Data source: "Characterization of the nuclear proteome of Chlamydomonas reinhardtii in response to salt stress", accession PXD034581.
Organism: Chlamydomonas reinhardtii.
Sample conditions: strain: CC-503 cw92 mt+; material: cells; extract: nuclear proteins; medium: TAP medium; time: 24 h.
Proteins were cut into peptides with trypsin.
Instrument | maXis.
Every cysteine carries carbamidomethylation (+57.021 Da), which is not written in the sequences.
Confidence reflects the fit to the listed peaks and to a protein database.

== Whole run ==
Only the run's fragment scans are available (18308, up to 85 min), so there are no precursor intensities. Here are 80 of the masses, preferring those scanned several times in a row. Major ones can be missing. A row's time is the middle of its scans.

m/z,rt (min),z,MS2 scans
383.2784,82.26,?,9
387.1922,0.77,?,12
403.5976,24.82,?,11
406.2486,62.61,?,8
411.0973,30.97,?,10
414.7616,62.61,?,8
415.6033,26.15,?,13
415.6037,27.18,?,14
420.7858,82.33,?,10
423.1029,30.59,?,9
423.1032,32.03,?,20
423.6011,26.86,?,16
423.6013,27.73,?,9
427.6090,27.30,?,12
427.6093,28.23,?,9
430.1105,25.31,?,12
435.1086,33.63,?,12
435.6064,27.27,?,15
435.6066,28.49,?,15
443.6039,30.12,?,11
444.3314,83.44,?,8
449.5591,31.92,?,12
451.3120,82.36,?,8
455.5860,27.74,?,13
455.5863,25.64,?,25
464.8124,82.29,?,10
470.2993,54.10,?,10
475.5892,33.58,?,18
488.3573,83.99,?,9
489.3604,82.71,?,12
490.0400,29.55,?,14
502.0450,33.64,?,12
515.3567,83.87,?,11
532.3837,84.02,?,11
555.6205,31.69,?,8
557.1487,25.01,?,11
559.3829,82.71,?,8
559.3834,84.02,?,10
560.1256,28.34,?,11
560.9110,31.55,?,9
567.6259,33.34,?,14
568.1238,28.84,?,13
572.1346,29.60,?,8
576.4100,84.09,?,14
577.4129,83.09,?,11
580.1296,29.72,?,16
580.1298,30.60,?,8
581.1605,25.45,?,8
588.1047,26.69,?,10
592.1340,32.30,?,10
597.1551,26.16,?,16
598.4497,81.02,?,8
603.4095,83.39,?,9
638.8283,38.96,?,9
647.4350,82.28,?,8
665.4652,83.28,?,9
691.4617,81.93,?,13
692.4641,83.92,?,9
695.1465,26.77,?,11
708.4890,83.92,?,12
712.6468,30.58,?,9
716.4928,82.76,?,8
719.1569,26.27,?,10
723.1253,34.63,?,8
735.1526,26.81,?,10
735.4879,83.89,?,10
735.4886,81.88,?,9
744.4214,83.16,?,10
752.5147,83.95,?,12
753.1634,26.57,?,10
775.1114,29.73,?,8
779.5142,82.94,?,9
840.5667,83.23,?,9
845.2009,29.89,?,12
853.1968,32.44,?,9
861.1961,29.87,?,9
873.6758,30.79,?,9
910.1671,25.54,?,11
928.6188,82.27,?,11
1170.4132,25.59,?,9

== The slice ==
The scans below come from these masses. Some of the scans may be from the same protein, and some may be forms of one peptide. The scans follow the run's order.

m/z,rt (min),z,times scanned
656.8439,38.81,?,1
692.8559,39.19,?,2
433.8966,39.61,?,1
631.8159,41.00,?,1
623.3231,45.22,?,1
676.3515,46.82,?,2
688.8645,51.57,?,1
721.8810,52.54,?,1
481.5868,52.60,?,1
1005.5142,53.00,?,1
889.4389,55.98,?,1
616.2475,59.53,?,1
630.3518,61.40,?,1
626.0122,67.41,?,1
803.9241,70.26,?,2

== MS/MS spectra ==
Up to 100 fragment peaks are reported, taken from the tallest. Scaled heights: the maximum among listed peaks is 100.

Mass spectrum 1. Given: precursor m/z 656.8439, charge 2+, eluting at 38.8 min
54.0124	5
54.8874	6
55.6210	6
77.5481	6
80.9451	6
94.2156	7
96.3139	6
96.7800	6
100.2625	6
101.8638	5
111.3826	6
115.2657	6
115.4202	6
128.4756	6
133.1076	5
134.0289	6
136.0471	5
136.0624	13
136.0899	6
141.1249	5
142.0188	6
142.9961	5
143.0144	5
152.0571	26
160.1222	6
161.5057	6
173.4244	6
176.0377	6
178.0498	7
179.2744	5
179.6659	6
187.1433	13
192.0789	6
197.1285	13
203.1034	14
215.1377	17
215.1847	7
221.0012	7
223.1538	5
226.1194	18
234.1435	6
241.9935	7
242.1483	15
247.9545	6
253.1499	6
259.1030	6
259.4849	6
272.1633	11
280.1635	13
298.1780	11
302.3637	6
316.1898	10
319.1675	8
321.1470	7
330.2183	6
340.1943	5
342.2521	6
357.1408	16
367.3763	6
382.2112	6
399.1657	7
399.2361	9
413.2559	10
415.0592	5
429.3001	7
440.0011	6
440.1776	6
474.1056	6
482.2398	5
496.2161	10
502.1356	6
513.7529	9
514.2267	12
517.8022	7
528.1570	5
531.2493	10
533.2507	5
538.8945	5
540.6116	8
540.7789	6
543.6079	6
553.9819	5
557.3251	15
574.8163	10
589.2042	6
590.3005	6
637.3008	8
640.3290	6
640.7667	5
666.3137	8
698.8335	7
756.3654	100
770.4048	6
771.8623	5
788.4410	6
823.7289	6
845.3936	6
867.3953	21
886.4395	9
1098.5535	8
Possible identities:
#1 ITTLQPQPDGSR (90%)
Source protein: Uncharacterized protein (CHLRE_17g718650v5, A0A2K3CQ53)
Interpreted peaks:
m/z 756.3654: y7
m/z 867.3953: y8-NH3
m/z 215.1377: b2
m/z 357.1408: int PDGS
m/z 557.3251: b5
m/z 197.1285: b2-H2O
m/z 187.1433: a2
m/z 514.2267: y5-NH3
m/z 298.1780: b3-H2O
m/z 316.1898: b3
m/z 531.2493: y5
m/z 1098.5535: y10
m/z 319.1675: y3
m/z 321.1470: y6-H2O²⁺
m/z 540.7789: y10-H2O²⁺

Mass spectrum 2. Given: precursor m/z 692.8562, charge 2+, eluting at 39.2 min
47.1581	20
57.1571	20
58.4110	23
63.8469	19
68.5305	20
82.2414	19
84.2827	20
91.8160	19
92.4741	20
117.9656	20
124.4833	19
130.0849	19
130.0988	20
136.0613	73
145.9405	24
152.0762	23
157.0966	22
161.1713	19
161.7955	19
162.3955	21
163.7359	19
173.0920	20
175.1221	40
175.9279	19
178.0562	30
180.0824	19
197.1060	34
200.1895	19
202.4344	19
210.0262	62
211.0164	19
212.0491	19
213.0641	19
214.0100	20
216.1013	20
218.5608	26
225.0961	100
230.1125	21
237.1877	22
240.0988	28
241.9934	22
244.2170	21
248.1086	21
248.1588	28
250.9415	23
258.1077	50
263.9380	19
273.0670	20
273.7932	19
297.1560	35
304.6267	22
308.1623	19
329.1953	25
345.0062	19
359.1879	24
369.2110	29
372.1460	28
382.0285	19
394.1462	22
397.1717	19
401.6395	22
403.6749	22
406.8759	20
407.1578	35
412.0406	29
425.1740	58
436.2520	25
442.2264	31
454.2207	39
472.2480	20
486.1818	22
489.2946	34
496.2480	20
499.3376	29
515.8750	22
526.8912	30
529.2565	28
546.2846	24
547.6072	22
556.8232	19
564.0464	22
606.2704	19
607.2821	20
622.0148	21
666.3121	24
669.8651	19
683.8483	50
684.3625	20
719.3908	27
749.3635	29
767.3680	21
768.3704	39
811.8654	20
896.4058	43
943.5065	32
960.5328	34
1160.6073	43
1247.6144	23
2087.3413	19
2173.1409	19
Possible identities:
#1 HSAEQLTELQTK (99%)
Source protein: CBM20 domain-containing protein (CHLRE_09g394510v5, A0A2K3DEG4)
Interpreted peaks:
m/z 225.0961: b2
m/z 425.1740: b4
m/z 683.8483: precursor-H2O²⁺
m/z 1160.6073: y10
m/z 896.4058: b8
m/z 407.1578: b4-H2O
m/z 489.2946: y4
m/z 197.1060: a2
m/z 960.5328: y8
m/z 943.5065: y8-NH3
m/z 442.2264: int AEQL
m/z 749.3635: b7-H2O
m/z 248.1588: y2
m/z 719.3908: y6
m/z 359.1879: y3-NH3
m/z 666.3121: b6
m/z 767.3680: b7
m/z 472.2480: y8-NH3²⁺
m/z 496.2480: b9-H2O²⁺
m/z 130.0849: y1-NH3

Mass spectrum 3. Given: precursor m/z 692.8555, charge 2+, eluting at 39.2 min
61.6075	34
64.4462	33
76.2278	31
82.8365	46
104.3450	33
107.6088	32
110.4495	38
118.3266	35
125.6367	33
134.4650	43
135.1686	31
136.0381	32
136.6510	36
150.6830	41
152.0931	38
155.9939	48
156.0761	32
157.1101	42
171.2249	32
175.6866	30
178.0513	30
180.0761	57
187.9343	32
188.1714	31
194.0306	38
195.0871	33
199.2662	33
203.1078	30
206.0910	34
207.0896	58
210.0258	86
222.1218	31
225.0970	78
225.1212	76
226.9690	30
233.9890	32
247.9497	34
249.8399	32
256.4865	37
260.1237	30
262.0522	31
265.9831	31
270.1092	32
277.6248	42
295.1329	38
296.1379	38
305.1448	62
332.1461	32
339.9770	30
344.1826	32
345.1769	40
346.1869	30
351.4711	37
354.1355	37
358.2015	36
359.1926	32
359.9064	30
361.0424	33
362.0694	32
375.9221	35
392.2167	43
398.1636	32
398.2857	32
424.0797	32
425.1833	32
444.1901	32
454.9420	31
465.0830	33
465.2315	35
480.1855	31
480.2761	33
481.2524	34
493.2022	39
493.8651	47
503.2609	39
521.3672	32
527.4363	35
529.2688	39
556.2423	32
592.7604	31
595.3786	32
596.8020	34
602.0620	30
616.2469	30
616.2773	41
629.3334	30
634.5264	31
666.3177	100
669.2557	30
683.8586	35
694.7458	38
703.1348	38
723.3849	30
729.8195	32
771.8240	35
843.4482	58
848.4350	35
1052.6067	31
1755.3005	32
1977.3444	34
Same precursor as scan 2 and at about the same time. The peaks in common include that scan's b2, b4 and b6.
Possible identities:
#1 HSAEQLTELQTK (85%)
Source protein: CBM20 domain-containing protein (CHLRE_09g394510v5, A0A2K3DEG4)
Interpreted peaks:
m/z 666.3177: b6
m/z 225.0970: b2
m/z 207.0896: b2-H2O
m/z 296.1379: b3
m/z 358.2015: y3-H2O
m/z 683.8586: precursor-H2O²⁺
m/z 359.1926: y3-NH3
m/z 425.1833: b4

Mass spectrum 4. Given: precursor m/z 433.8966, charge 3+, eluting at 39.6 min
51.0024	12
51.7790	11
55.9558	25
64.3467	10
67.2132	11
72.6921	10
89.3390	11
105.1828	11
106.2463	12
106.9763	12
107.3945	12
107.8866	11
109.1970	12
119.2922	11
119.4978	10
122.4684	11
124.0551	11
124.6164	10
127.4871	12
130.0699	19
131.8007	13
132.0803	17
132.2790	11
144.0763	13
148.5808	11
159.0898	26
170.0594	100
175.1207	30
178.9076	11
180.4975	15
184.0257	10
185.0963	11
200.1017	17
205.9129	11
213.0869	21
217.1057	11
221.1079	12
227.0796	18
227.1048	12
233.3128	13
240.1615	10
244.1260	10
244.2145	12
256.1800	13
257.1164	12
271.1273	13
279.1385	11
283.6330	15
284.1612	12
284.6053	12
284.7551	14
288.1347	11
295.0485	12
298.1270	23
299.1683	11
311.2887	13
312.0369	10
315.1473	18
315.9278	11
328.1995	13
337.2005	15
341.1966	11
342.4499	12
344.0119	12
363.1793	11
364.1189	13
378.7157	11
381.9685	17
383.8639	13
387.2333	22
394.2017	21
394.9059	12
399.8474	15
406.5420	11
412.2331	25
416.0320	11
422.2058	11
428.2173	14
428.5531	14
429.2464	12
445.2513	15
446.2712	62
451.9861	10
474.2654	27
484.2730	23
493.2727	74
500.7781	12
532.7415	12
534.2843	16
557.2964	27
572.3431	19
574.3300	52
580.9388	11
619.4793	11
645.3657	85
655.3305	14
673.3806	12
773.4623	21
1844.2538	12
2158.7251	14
Possible identities:
#1 WGAPDKAQGITR (99%)
Source protein: Uncharacterized protein (CHLRE_17g718650v5, A0A2K3CQ53)
Interpreted peaks:
m/z 645.3657: y6
m/z 493.2727: y9²⁺
m/z 446.2712: y4
m/z 574.3300: y5
m/z 175.1207: y1
m/z 557.2964: y11²⁺
m/z 159.0898: Imm-W
m/z 484.2730: y9-H2O²⁺
m/z 387.2333: y7²⁺
m/z 773.4623: y7
m/z 315.1473: b3
m/z 428.5531: precursor-NH3³⁺ M+1
m/z 428.2173: precursor-NH3³⁺
m/z 655.3305: b6
m/z 328.1995: int KAQ
m/z 429.2464: y4-NH3
m/z 378.7157: y7-NH3²⁺
m/z 299.1683: int QGI

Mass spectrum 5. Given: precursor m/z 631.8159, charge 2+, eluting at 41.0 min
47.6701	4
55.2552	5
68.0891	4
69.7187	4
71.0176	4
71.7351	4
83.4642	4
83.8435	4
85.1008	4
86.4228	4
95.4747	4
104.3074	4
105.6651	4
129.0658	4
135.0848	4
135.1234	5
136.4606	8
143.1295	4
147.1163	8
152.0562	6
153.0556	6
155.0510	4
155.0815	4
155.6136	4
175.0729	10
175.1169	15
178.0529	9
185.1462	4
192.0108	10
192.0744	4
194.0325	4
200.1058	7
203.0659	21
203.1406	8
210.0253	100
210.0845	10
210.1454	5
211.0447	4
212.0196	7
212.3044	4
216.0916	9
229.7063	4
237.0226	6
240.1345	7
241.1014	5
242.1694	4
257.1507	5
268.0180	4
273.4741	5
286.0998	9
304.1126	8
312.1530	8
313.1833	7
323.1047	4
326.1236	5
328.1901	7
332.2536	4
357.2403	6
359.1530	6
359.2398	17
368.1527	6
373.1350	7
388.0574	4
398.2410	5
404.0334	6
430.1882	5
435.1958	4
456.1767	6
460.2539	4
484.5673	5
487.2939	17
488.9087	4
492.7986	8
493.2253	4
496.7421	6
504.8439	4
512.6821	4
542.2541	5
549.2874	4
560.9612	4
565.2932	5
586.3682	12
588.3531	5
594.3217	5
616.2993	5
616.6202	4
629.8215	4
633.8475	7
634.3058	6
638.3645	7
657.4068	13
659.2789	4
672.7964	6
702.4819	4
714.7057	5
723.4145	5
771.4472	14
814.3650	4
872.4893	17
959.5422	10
Possible identities:
#1 SDTSTNAVQALR (99%)
Source protein: Uncharacterized protein (CHLRE_17g718650v5, A0A2K3CQ53)
Interpreted peaks:
m/z 203.0659: b2
m/z 487.2939: y4
m/z 872.4893: y8
m/z 359.2398: y3
m/z 175.1169: y1
m/z 771.4472: y7
m/z 657.4068: y6
m/z 586.3682: y5
m/z 959.5422: y9
m/z 175.0729: a2
m/z 286.0998: b3-H2O
m/z 304.1126: b3
m/z 373.1350: b4-H2O

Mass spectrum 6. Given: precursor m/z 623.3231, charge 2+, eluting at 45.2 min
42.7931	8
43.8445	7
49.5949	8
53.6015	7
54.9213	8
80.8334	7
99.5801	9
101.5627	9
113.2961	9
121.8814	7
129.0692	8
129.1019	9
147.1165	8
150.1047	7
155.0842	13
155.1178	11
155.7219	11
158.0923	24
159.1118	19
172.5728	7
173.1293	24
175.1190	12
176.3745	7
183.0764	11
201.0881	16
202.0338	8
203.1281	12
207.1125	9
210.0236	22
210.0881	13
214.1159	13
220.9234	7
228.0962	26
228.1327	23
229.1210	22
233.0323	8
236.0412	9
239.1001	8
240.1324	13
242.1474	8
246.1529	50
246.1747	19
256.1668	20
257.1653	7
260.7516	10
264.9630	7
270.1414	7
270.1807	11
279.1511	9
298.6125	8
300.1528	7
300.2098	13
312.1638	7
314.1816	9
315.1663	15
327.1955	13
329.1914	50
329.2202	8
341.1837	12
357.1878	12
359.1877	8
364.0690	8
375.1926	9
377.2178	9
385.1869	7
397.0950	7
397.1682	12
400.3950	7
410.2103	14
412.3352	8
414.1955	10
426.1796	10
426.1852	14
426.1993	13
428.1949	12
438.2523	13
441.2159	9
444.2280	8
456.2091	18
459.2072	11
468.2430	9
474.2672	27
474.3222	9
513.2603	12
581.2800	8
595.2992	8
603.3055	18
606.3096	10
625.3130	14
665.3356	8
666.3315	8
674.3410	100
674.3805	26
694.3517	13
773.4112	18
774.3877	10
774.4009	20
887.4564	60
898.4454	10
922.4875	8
Possible identities:
#1 ASSINVAEVEAR (99%)
Source protein: CBM20 domain-containing protein (CHLRE_09g394510v5, A0A2K3DEG4)
Interpreted peaks:
m/z 674.3410: y6
m/z 887.4564: y8
m/z 246.1529: y2
m/z 474.2672: y4
m/z 228.0962: b3-H2O
m/z 158.0923: y1-NH3
m/z 456.2091: b5-NH3
m/z 603.3055: y5
m/z 773.4112: y7
m/z 315.1663: int SIN
m/z 625.3130: b7-H2O
m/z 341.1837: b4-H2O
m/z 175.1190: y1
m/z 357.1878: y3-H2O
m/z 414.1955: int NVAE
m/z 375.1926: y3
m/z 359.1877: b4
m/z 444.2280: y8²⁺
m/z 300.1528: int VAE

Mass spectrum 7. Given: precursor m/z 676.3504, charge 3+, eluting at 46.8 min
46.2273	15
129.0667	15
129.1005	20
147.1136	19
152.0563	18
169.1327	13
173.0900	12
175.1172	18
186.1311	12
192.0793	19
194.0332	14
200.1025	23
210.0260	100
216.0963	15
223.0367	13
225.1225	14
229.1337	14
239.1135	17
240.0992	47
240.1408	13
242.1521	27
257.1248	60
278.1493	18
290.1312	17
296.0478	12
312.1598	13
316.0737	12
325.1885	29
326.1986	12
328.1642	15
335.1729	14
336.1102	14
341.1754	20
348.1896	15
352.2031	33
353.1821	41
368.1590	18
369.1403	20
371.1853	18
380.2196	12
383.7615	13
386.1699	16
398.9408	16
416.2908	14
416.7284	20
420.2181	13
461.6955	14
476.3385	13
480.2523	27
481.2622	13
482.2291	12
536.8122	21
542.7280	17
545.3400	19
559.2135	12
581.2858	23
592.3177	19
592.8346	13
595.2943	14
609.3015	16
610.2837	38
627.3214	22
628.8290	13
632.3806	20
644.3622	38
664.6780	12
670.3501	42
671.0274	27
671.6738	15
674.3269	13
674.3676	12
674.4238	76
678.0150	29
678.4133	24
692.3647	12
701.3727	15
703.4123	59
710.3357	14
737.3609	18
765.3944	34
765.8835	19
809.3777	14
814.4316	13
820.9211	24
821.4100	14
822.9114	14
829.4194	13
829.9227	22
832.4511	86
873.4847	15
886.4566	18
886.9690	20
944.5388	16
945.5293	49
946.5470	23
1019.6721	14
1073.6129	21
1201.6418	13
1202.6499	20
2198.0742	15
Possible identities:
#1 QQLQEQAQQIEASEKLR (99%)
Source protein: CBM20 domain-containing protein (CHLRE_09g394510v5, A0A2K3DEG4)
Interpreted peaks:
m/z 832.4511: y7
m/z 257.1248: b2
m/z 703.4123: y6
m/z 945.5293: y8
m/z 240.0992: b2-NH3
m/z 670.3501: precursor-H2O³⁺
m/z 353.1821: b3-NH3
m/z 610.2837: b5-NH3
m/z 765.3944: y13²⁺
m/z 352.2031: y6²⁺
m/z 480.2523: b4-H2O
m/z 820.9211: y14-NH3²⁺
m/z 627.3214: b5
m/z 829.9227: y14²⁺ M+1
m/z 1073.6129: y9
m/z 632.3806: y5
m/z 416.7284: y7²⁺
m/z 592.3177: y10-H2O²⁺
m/z 545.3400: y4
m/z 737.3609: b6-H2O
m/z 175.1172: y1
m/z 239.1135: b2-H2O
m/z 609.3015: b5-H2O
m/z 229.1337: a2
m/z 809.3777: b7-NH3
m/z 416.2908: y3
m/z 1201.6418: y10
m/z 814.4316: y7-H2O
m/z 829.4194: y14²⁺
m/z 692.3647: y12-NH3²⁺

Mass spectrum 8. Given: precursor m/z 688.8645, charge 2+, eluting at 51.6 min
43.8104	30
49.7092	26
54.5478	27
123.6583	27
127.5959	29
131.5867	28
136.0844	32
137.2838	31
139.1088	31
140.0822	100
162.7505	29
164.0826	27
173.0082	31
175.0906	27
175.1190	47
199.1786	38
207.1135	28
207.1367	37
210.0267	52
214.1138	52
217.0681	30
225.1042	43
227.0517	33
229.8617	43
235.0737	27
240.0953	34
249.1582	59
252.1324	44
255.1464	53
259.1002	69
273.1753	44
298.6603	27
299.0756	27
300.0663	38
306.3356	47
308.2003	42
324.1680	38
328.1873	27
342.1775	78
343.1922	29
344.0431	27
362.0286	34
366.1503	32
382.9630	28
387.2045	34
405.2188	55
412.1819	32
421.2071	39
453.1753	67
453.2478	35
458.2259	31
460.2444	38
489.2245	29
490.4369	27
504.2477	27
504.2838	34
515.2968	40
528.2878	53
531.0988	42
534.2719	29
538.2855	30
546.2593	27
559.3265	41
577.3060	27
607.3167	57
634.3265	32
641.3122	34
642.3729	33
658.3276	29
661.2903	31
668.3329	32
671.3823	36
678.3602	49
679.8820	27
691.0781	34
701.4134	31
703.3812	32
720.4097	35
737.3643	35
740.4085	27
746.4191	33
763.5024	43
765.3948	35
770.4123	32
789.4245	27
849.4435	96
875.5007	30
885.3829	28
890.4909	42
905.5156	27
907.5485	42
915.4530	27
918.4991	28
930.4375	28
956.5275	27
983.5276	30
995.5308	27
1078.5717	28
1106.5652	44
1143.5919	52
Possible identities:
#1 GSNLRELFTSPR (99%)
Source protein: Uncharacterized protein (CHLRE_12g491050v5, A8ILR9)
Interpreted peaks:
m/z 849.4435: y7
m/z 342.1775: y3-NH3
m/z 259.1002: b3
m/z 607.3167: y5
m/z 528.2878: b5
m/z 255.1464: y2-NH3
m/z 175.1190: y1
m/z 460.2444: y4
m/z 720.4097: y6
m/z 770.4123: b7
m/z 703.3812: y6-NH3

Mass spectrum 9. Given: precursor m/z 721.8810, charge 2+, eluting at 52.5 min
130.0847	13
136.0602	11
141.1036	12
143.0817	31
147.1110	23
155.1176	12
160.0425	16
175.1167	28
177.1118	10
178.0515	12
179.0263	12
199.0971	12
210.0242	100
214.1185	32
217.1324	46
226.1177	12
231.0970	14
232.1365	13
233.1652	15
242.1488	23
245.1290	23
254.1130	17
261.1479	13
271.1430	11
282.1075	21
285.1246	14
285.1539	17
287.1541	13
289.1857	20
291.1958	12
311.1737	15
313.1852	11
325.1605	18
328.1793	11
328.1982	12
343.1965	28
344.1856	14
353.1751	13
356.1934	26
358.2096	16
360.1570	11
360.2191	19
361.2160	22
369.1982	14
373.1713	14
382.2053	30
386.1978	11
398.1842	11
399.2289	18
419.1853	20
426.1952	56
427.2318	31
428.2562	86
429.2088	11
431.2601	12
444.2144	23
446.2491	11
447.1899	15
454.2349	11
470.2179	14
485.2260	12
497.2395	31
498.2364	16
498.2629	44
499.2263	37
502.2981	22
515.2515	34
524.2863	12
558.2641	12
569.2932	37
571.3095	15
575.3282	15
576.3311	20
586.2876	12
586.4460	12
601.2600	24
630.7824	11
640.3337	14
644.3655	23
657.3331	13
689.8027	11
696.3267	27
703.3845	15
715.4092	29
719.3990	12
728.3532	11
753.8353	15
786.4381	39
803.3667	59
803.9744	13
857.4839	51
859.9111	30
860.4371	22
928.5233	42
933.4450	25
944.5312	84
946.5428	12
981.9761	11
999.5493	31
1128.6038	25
Possible identities:
#1 AAATEAAAAAAAAAAAAK (99%)
Source protein: CBM20 domain-containing protein (CHLRE_09g394510v5, A0A2K3DEG4)
Interpreted peaks:
m/z 426.1952: b5-H2O
m/z 857.4839: y11
m/z 928.5233: y12
m/z 786.4381: y10
m/z 515.2515: b6
m/z 214.1185: b3
m/z 143.0817: b2
m/z 497.2395: b6-H2O
m/z 999.5493: y13
m/z 715.4092: y9
m/z 343.1965: y4-NH3
m/z 1128.6038: y14
m/z 444.2144: b5
m/z 147.1110: y1
m/z 644.3655: y8
m/z 502.2981: y6
m/z 289.1857: y3
m/z 360.2191: y4
m/z 285.1539: int AAAA
m/z 358.2096: y9²⁺
m/z 373.1713: int AATE
m/z 130.0847: y1-NH3
m/z 657.3331: b8
m/z 586.2876: b7
m/z 431.2601: y5
m/z 728.3532: b9

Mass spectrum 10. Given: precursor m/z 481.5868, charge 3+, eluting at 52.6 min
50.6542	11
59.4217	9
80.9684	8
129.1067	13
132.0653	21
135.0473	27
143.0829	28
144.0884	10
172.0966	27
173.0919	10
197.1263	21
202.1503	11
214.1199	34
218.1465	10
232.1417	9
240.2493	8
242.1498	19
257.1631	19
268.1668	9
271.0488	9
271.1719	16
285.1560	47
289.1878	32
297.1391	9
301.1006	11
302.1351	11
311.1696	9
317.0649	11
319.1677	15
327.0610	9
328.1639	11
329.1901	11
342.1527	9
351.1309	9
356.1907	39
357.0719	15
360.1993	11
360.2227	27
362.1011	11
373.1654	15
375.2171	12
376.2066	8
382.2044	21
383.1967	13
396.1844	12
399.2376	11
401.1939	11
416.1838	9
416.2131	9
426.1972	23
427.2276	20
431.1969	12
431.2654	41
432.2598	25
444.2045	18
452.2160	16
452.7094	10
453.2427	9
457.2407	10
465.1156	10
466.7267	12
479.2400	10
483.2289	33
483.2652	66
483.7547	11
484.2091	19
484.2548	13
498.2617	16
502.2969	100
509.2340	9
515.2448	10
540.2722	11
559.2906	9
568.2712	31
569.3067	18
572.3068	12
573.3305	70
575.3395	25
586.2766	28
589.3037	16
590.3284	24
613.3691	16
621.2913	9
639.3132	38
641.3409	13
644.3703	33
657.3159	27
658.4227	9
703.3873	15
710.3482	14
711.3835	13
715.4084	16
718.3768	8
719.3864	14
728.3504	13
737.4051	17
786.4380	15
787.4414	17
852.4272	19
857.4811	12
Same neutral mass as scan 9, at another charge and at about the same time. Recurring here: that scan's y3, y4, y5, y6, y8, y9, y10 and y11.
Possible identities:
#1 AAATEAAAAAAAAAAAAK (90%)
Source protein: CBM20 domain-containing protein (CHLRE_09g394510v5, A0A2K3DEG4)
Interpreted peaks:
m/z 502.2969: y6
m/z 573.3305: y7
m/z 285.1560: int AAAA
m/z 431.2654: y5
m/z 639.3132: b8-H2O
m/z 214.1199: b3
m/z 644.3703: y8
m/z 289.1878: y3
m/z 568.2712: b7-H2O
m/z 586.2766: b7
m/z 143.0829: b2
m/z 657.3159: b8
m/z 360.2227: y4
m/z 426.1972: b5-H2O
m/z 852.4272: b11-H2O
m/z 444.2045: b5
m/z 715.4084: y9
m/z 786.4380: y10
m/z 710.3482: b9-H2O
m/z 728.3504: b9
m/z 857.4811: y11
m/z 302.1351: int ATE
m/z 218.1465: y2
m/z 515.2448: b6
m/z 416.2131: a5

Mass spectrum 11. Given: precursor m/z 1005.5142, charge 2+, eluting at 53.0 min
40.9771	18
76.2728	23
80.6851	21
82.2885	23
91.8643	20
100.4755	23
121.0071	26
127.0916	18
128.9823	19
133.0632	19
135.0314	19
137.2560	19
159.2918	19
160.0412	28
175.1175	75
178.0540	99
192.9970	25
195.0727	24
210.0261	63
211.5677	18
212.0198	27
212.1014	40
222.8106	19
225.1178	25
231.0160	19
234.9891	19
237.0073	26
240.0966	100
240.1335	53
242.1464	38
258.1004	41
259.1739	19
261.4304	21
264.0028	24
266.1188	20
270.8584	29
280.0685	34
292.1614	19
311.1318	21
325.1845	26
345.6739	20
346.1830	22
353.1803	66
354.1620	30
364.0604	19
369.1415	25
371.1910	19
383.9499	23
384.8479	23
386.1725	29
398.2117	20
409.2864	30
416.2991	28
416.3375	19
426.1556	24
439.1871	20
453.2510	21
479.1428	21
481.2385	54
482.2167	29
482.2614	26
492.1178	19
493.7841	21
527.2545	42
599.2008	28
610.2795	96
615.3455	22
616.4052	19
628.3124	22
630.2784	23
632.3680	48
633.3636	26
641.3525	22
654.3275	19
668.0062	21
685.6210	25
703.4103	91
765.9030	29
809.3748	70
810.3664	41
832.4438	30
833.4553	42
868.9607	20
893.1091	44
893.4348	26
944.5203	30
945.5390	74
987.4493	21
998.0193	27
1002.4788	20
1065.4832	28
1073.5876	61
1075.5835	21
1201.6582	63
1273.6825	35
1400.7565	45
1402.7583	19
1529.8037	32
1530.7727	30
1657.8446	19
Compared with scan 7, this peptide measures about 17.02 Da lighter. Recurring here: that scan's y1, y3, y5, y6, y7, y8 and y10.
Possible identities:
#1 [Gln->pyro-Glu]-QQLQEQAQQIEASEKLR (99%)
Source protein: CBM20 domain-containing protein (CHLRE_09g394510v5, A0A2K3DEG4)
Interpreted peaks:
m/z 240.0966: b2
m/z 610.2795: b5
m/z 703.4103: y6
m/z 175.1175: y1
m/z 945.5390: y8
m/z 809.3748: b7
m/z 353.1803: b3
m/z 1201.6582: y10
m/z 1073.5876: y9
m/z 481.2385: b4
m/z 632.3680: y5
m/z 1400.7565: y12
m/z 212.1014: a2
m/z 1529.8037: y13
m/z 832.4438: y7
m/z 416.2991: y3
m/z 1065.4832: b9
m/z 325.1845: a3
m/z 615.3455: y5-NH3
m/z 371.1910: int LQE
m/z 1657.8446: y14

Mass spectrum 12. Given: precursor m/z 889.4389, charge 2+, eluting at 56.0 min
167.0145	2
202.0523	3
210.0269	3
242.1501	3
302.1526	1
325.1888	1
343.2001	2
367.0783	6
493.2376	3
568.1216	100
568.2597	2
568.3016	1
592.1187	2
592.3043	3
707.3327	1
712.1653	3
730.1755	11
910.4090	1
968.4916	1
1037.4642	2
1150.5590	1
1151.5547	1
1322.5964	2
Possible identities:
#1 LQTIGDLQAMDVSSSGR (90%)
Source protein: Uncharacterized protein (CHLRE_17g718650v5, A0A2K3CQ53)
Interpreted peaks:
m/z 592.3043: y6
m/z 242.1501: b2
m/z 493.2376: y5
m/z 1322.5964: y13
m/z 343.2001: b3
m/z 1037.4642: y10
m/z 325.1888: b3-H2O
m/z 707.3327: y7
m/z 1151.5547: y11 M+1
m/z 1150.5590: y11

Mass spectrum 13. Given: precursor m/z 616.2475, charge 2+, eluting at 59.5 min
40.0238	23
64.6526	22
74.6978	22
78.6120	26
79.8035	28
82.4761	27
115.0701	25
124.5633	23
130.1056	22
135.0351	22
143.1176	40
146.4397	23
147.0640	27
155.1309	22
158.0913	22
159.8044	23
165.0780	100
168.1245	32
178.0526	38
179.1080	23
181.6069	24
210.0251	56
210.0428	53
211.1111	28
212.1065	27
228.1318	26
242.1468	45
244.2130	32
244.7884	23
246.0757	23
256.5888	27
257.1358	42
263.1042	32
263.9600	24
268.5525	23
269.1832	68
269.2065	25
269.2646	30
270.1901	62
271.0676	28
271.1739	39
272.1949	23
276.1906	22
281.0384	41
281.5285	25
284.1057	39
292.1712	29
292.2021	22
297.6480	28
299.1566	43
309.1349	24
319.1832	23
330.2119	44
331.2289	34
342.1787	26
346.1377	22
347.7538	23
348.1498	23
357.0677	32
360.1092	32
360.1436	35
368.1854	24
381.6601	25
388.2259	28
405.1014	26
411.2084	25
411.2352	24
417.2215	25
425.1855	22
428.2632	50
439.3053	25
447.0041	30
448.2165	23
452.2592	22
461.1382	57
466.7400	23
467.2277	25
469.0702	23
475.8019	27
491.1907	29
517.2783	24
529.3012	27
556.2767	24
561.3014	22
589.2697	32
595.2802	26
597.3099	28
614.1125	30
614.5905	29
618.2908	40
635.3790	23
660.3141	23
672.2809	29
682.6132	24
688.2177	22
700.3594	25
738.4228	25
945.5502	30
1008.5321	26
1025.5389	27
Possible identities: no confident match

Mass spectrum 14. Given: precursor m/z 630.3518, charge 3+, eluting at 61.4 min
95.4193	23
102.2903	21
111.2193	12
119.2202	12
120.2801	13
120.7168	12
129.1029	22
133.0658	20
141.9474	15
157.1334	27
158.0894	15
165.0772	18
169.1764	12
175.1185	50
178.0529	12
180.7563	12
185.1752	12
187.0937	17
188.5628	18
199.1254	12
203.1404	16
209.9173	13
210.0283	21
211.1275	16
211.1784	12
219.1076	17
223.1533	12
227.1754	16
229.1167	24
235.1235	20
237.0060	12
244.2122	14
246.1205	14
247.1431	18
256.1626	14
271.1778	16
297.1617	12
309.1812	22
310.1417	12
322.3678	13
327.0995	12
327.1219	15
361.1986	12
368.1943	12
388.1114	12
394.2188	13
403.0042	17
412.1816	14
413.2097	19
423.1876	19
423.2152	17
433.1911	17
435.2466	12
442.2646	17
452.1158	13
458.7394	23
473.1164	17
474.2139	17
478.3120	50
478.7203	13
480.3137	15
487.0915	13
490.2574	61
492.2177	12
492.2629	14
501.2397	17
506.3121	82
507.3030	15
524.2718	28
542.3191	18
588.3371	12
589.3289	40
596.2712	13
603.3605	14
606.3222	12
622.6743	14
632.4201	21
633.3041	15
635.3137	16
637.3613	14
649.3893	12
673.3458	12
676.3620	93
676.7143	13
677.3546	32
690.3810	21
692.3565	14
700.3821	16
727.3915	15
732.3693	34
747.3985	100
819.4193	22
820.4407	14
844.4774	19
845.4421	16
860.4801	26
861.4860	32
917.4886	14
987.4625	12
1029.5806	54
Possible identities:
#1 ALALHPSEPLIASVSLDR (99%)
Source protein: Uncharacterized protein (CHLRE_17g718650v5, A0A2K3CQ53)
Interpreted peaks:
m/z 747.3985: y7
m/z 676.3620: y6
m/z 506.3121: b5
m/z 490.2574: y4
m/z 1029.5806: b10
m/z 175.1185: y1
m/z 478.3120: a5
m/z 589.3289: y5
m/z 524.2718: int PSEPL
m/z 157.1334: a2
m/z 860.4801: y8
m/z 458.7394: b9²⁺
m/z 690.3810: b7
m/z 158.0894: y1-NH3
m/z 256.1626: b3
m/z 603.3605: b6

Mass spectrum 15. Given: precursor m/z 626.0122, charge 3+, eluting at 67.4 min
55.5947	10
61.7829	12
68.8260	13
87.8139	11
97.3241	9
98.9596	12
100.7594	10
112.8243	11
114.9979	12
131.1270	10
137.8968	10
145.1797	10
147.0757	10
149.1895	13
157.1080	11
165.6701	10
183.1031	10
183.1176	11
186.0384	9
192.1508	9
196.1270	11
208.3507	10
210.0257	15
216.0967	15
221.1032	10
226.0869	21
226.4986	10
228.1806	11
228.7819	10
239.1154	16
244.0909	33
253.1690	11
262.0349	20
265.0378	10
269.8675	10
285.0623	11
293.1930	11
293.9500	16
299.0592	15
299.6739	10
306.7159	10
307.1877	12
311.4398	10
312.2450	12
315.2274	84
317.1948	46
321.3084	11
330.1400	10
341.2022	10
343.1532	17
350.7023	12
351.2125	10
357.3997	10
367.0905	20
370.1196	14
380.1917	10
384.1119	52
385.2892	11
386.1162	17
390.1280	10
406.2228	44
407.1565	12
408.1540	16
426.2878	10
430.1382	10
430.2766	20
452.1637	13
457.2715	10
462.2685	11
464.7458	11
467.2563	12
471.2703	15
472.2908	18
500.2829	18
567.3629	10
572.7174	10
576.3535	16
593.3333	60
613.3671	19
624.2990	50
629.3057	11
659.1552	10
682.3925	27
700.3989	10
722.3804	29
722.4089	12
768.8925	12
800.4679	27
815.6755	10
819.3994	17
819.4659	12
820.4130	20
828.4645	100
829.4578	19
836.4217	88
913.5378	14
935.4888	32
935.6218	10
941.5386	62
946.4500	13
Possible identities:
#1 LRTELSQLVNEYIAAR (99%)
Source protein: CBM20 domain-containing protein (CHLRE_09g394510v5, A0A2K3DEG4)
Interpreted peaks:
m/z 828.4645: b7
m/z 836.4217: y7
m/z 941.5386: b8
m/z 593.3333: y5
m/z 317.1948: y3
m/z 406.2228: b7-NH3²⁺
m/z 935.4888: y8
m/z 722.3804: y6
m/z 682.3925: b6-H2O
m/z 430.2766: y4
m/z 613.3671: b5
m/z 500.2829: b4
m/z 819.3994: y7-NH3
m/z 471.2703: b8²⁺
m/z 350.7023: b6²⁺
m/z 407.1565: int NEY
m/z 307.1877: b5²⁺
m/z 462.2685: b8-H2O²⁺
m/z 157.1080: y1-H2O
m/z 253.1690: b2-NH3
m/z 700.3989: b6

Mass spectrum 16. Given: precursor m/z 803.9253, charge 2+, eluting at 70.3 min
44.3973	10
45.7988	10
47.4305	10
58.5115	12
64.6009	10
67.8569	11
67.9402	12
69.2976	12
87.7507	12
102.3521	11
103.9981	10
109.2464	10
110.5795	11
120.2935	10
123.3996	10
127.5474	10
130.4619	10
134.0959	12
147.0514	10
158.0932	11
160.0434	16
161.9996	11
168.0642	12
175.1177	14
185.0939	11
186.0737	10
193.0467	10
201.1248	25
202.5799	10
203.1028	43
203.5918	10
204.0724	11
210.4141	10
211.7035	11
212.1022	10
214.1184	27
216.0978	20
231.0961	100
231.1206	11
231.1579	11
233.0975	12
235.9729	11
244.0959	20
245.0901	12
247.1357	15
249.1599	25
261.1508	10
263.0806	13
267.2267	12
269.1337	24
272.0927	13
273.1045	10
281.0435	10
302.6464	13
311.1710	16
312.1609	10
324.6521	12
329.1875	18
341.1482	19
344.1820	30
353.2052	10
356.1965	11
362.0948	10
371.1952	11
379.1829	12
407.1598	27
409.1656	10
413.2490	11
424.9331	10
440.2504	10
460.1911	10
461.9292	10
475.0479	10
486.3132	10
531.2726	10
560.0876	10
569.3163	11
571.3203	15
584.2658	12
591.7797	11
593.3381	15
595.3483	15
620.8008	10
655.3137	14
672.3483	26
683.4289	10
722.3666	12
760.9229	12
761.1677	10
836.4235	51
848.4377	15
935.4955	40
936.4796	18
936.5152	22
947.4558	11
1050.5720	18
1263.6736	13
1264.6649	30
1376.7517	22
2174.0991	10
Compared with scan 15, this peptide measures about 269.18 Da lighter. Recurring here: that scan's y5, y7 and y8. Moved by the same mass: scan 15's b5 to 344.1820 (b3 here), b8 to 672.3483 (b6 here).
Possible identities:
#1 TELSQLVNEYIAAR (90%)
Source protein: CBM20 domain-containing protein (CHLRE_09g394510v5, A0A2K3DEG4)
Interpreted peaks:
m/z 231.0961: b2
m/z 836.4235: y7
m/z 203.1028: a2
m/z 935.4955: y8
m/z 344.1820: b3
m/z 672.3483: b6
m/z 1376.7517: y12
m/z 593.3381: y5
m/z 175.1177: y1
m/z 1263.6736: y11
m/z 158.0932: y1-NH3
m/z 413.2490: y4-NH3

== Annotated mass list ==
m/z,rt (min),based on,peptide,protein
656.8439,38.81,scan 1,ITTLQPQPDGSR,Uncharacterized protein (A0A2K3CQ53)
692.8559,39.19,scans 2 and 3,HSAEQLTELQTK,CBM20 domain-containing protein (A0A2K3DEG4)
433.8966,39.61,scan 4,WGAPDKAQGITR,Uncharacterized protein (A0A2K3CQ53)
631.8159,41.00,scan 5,SDTSTNAVQALR,Uncharacterized protein (A0A2K3CQ53)
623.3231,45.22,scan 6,ASSINVAEVEAR,CBM20 domain-containing protein (A0A2K3DEG4)
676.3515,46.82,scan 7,QQLQEQAQQIEASEKLR,CBM20 domain-containing protein (A0A2K3DEG4)
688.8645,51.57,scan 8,GSNLRELFTSPR,Uncharacterized protein (A8ILR9)
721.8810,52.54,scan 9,AAATEAAAAAAAAAAAAK,CBM20 domain-containing protein (A0A2K3DEG4)
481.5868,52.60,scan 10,AAATEAAAAAAAAAAAAK,CBM20 domain-containing protein (A0A2K3DEG4)
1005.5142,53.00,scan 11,[Gln->pyro-Glu]-QQLQEQAQQIEASEKLR,CBM20 domain-containing protein (A0A2K3DEG4)
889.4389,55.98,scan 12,LQTIGDLQAMDVSSSGR,Uncharacterized protein (A0A2K3CQ53)
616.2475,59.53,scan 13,unknown,-
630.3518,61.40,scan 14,ALALHPSEPLIASVSLDR,Uncharacterized protein (A0A2K3CQ53)
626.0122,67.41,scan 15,LRTELSQLVNEYIAAR,CBM20 domain-containing protein (A0A2K3DEG4)
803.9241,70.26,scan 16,TELSQLVNEYIAAR,CBM20 domain-containing protein (A0A2K3DEG4)

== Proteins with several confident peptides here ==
- Scans 1, 4, 5, 12 and 14: 5 peptides of Uncharacterized protein (CHLRE_17g718650v5, A0A2K3CQ53). These scans cover residues 51-62, 112-123, 173-189, 301-312 and 349-366 of its 462 residues.
- Scans 2, 3, 6, 7, 9, 10, 11, 15 and 16: 6 peptides of CBM20 domain-containing protein (CHLRE_09g394510v5, A0A2K3DEG4). These scans cover residues 348-359, 376-405 and 467-499 of its 600 residues.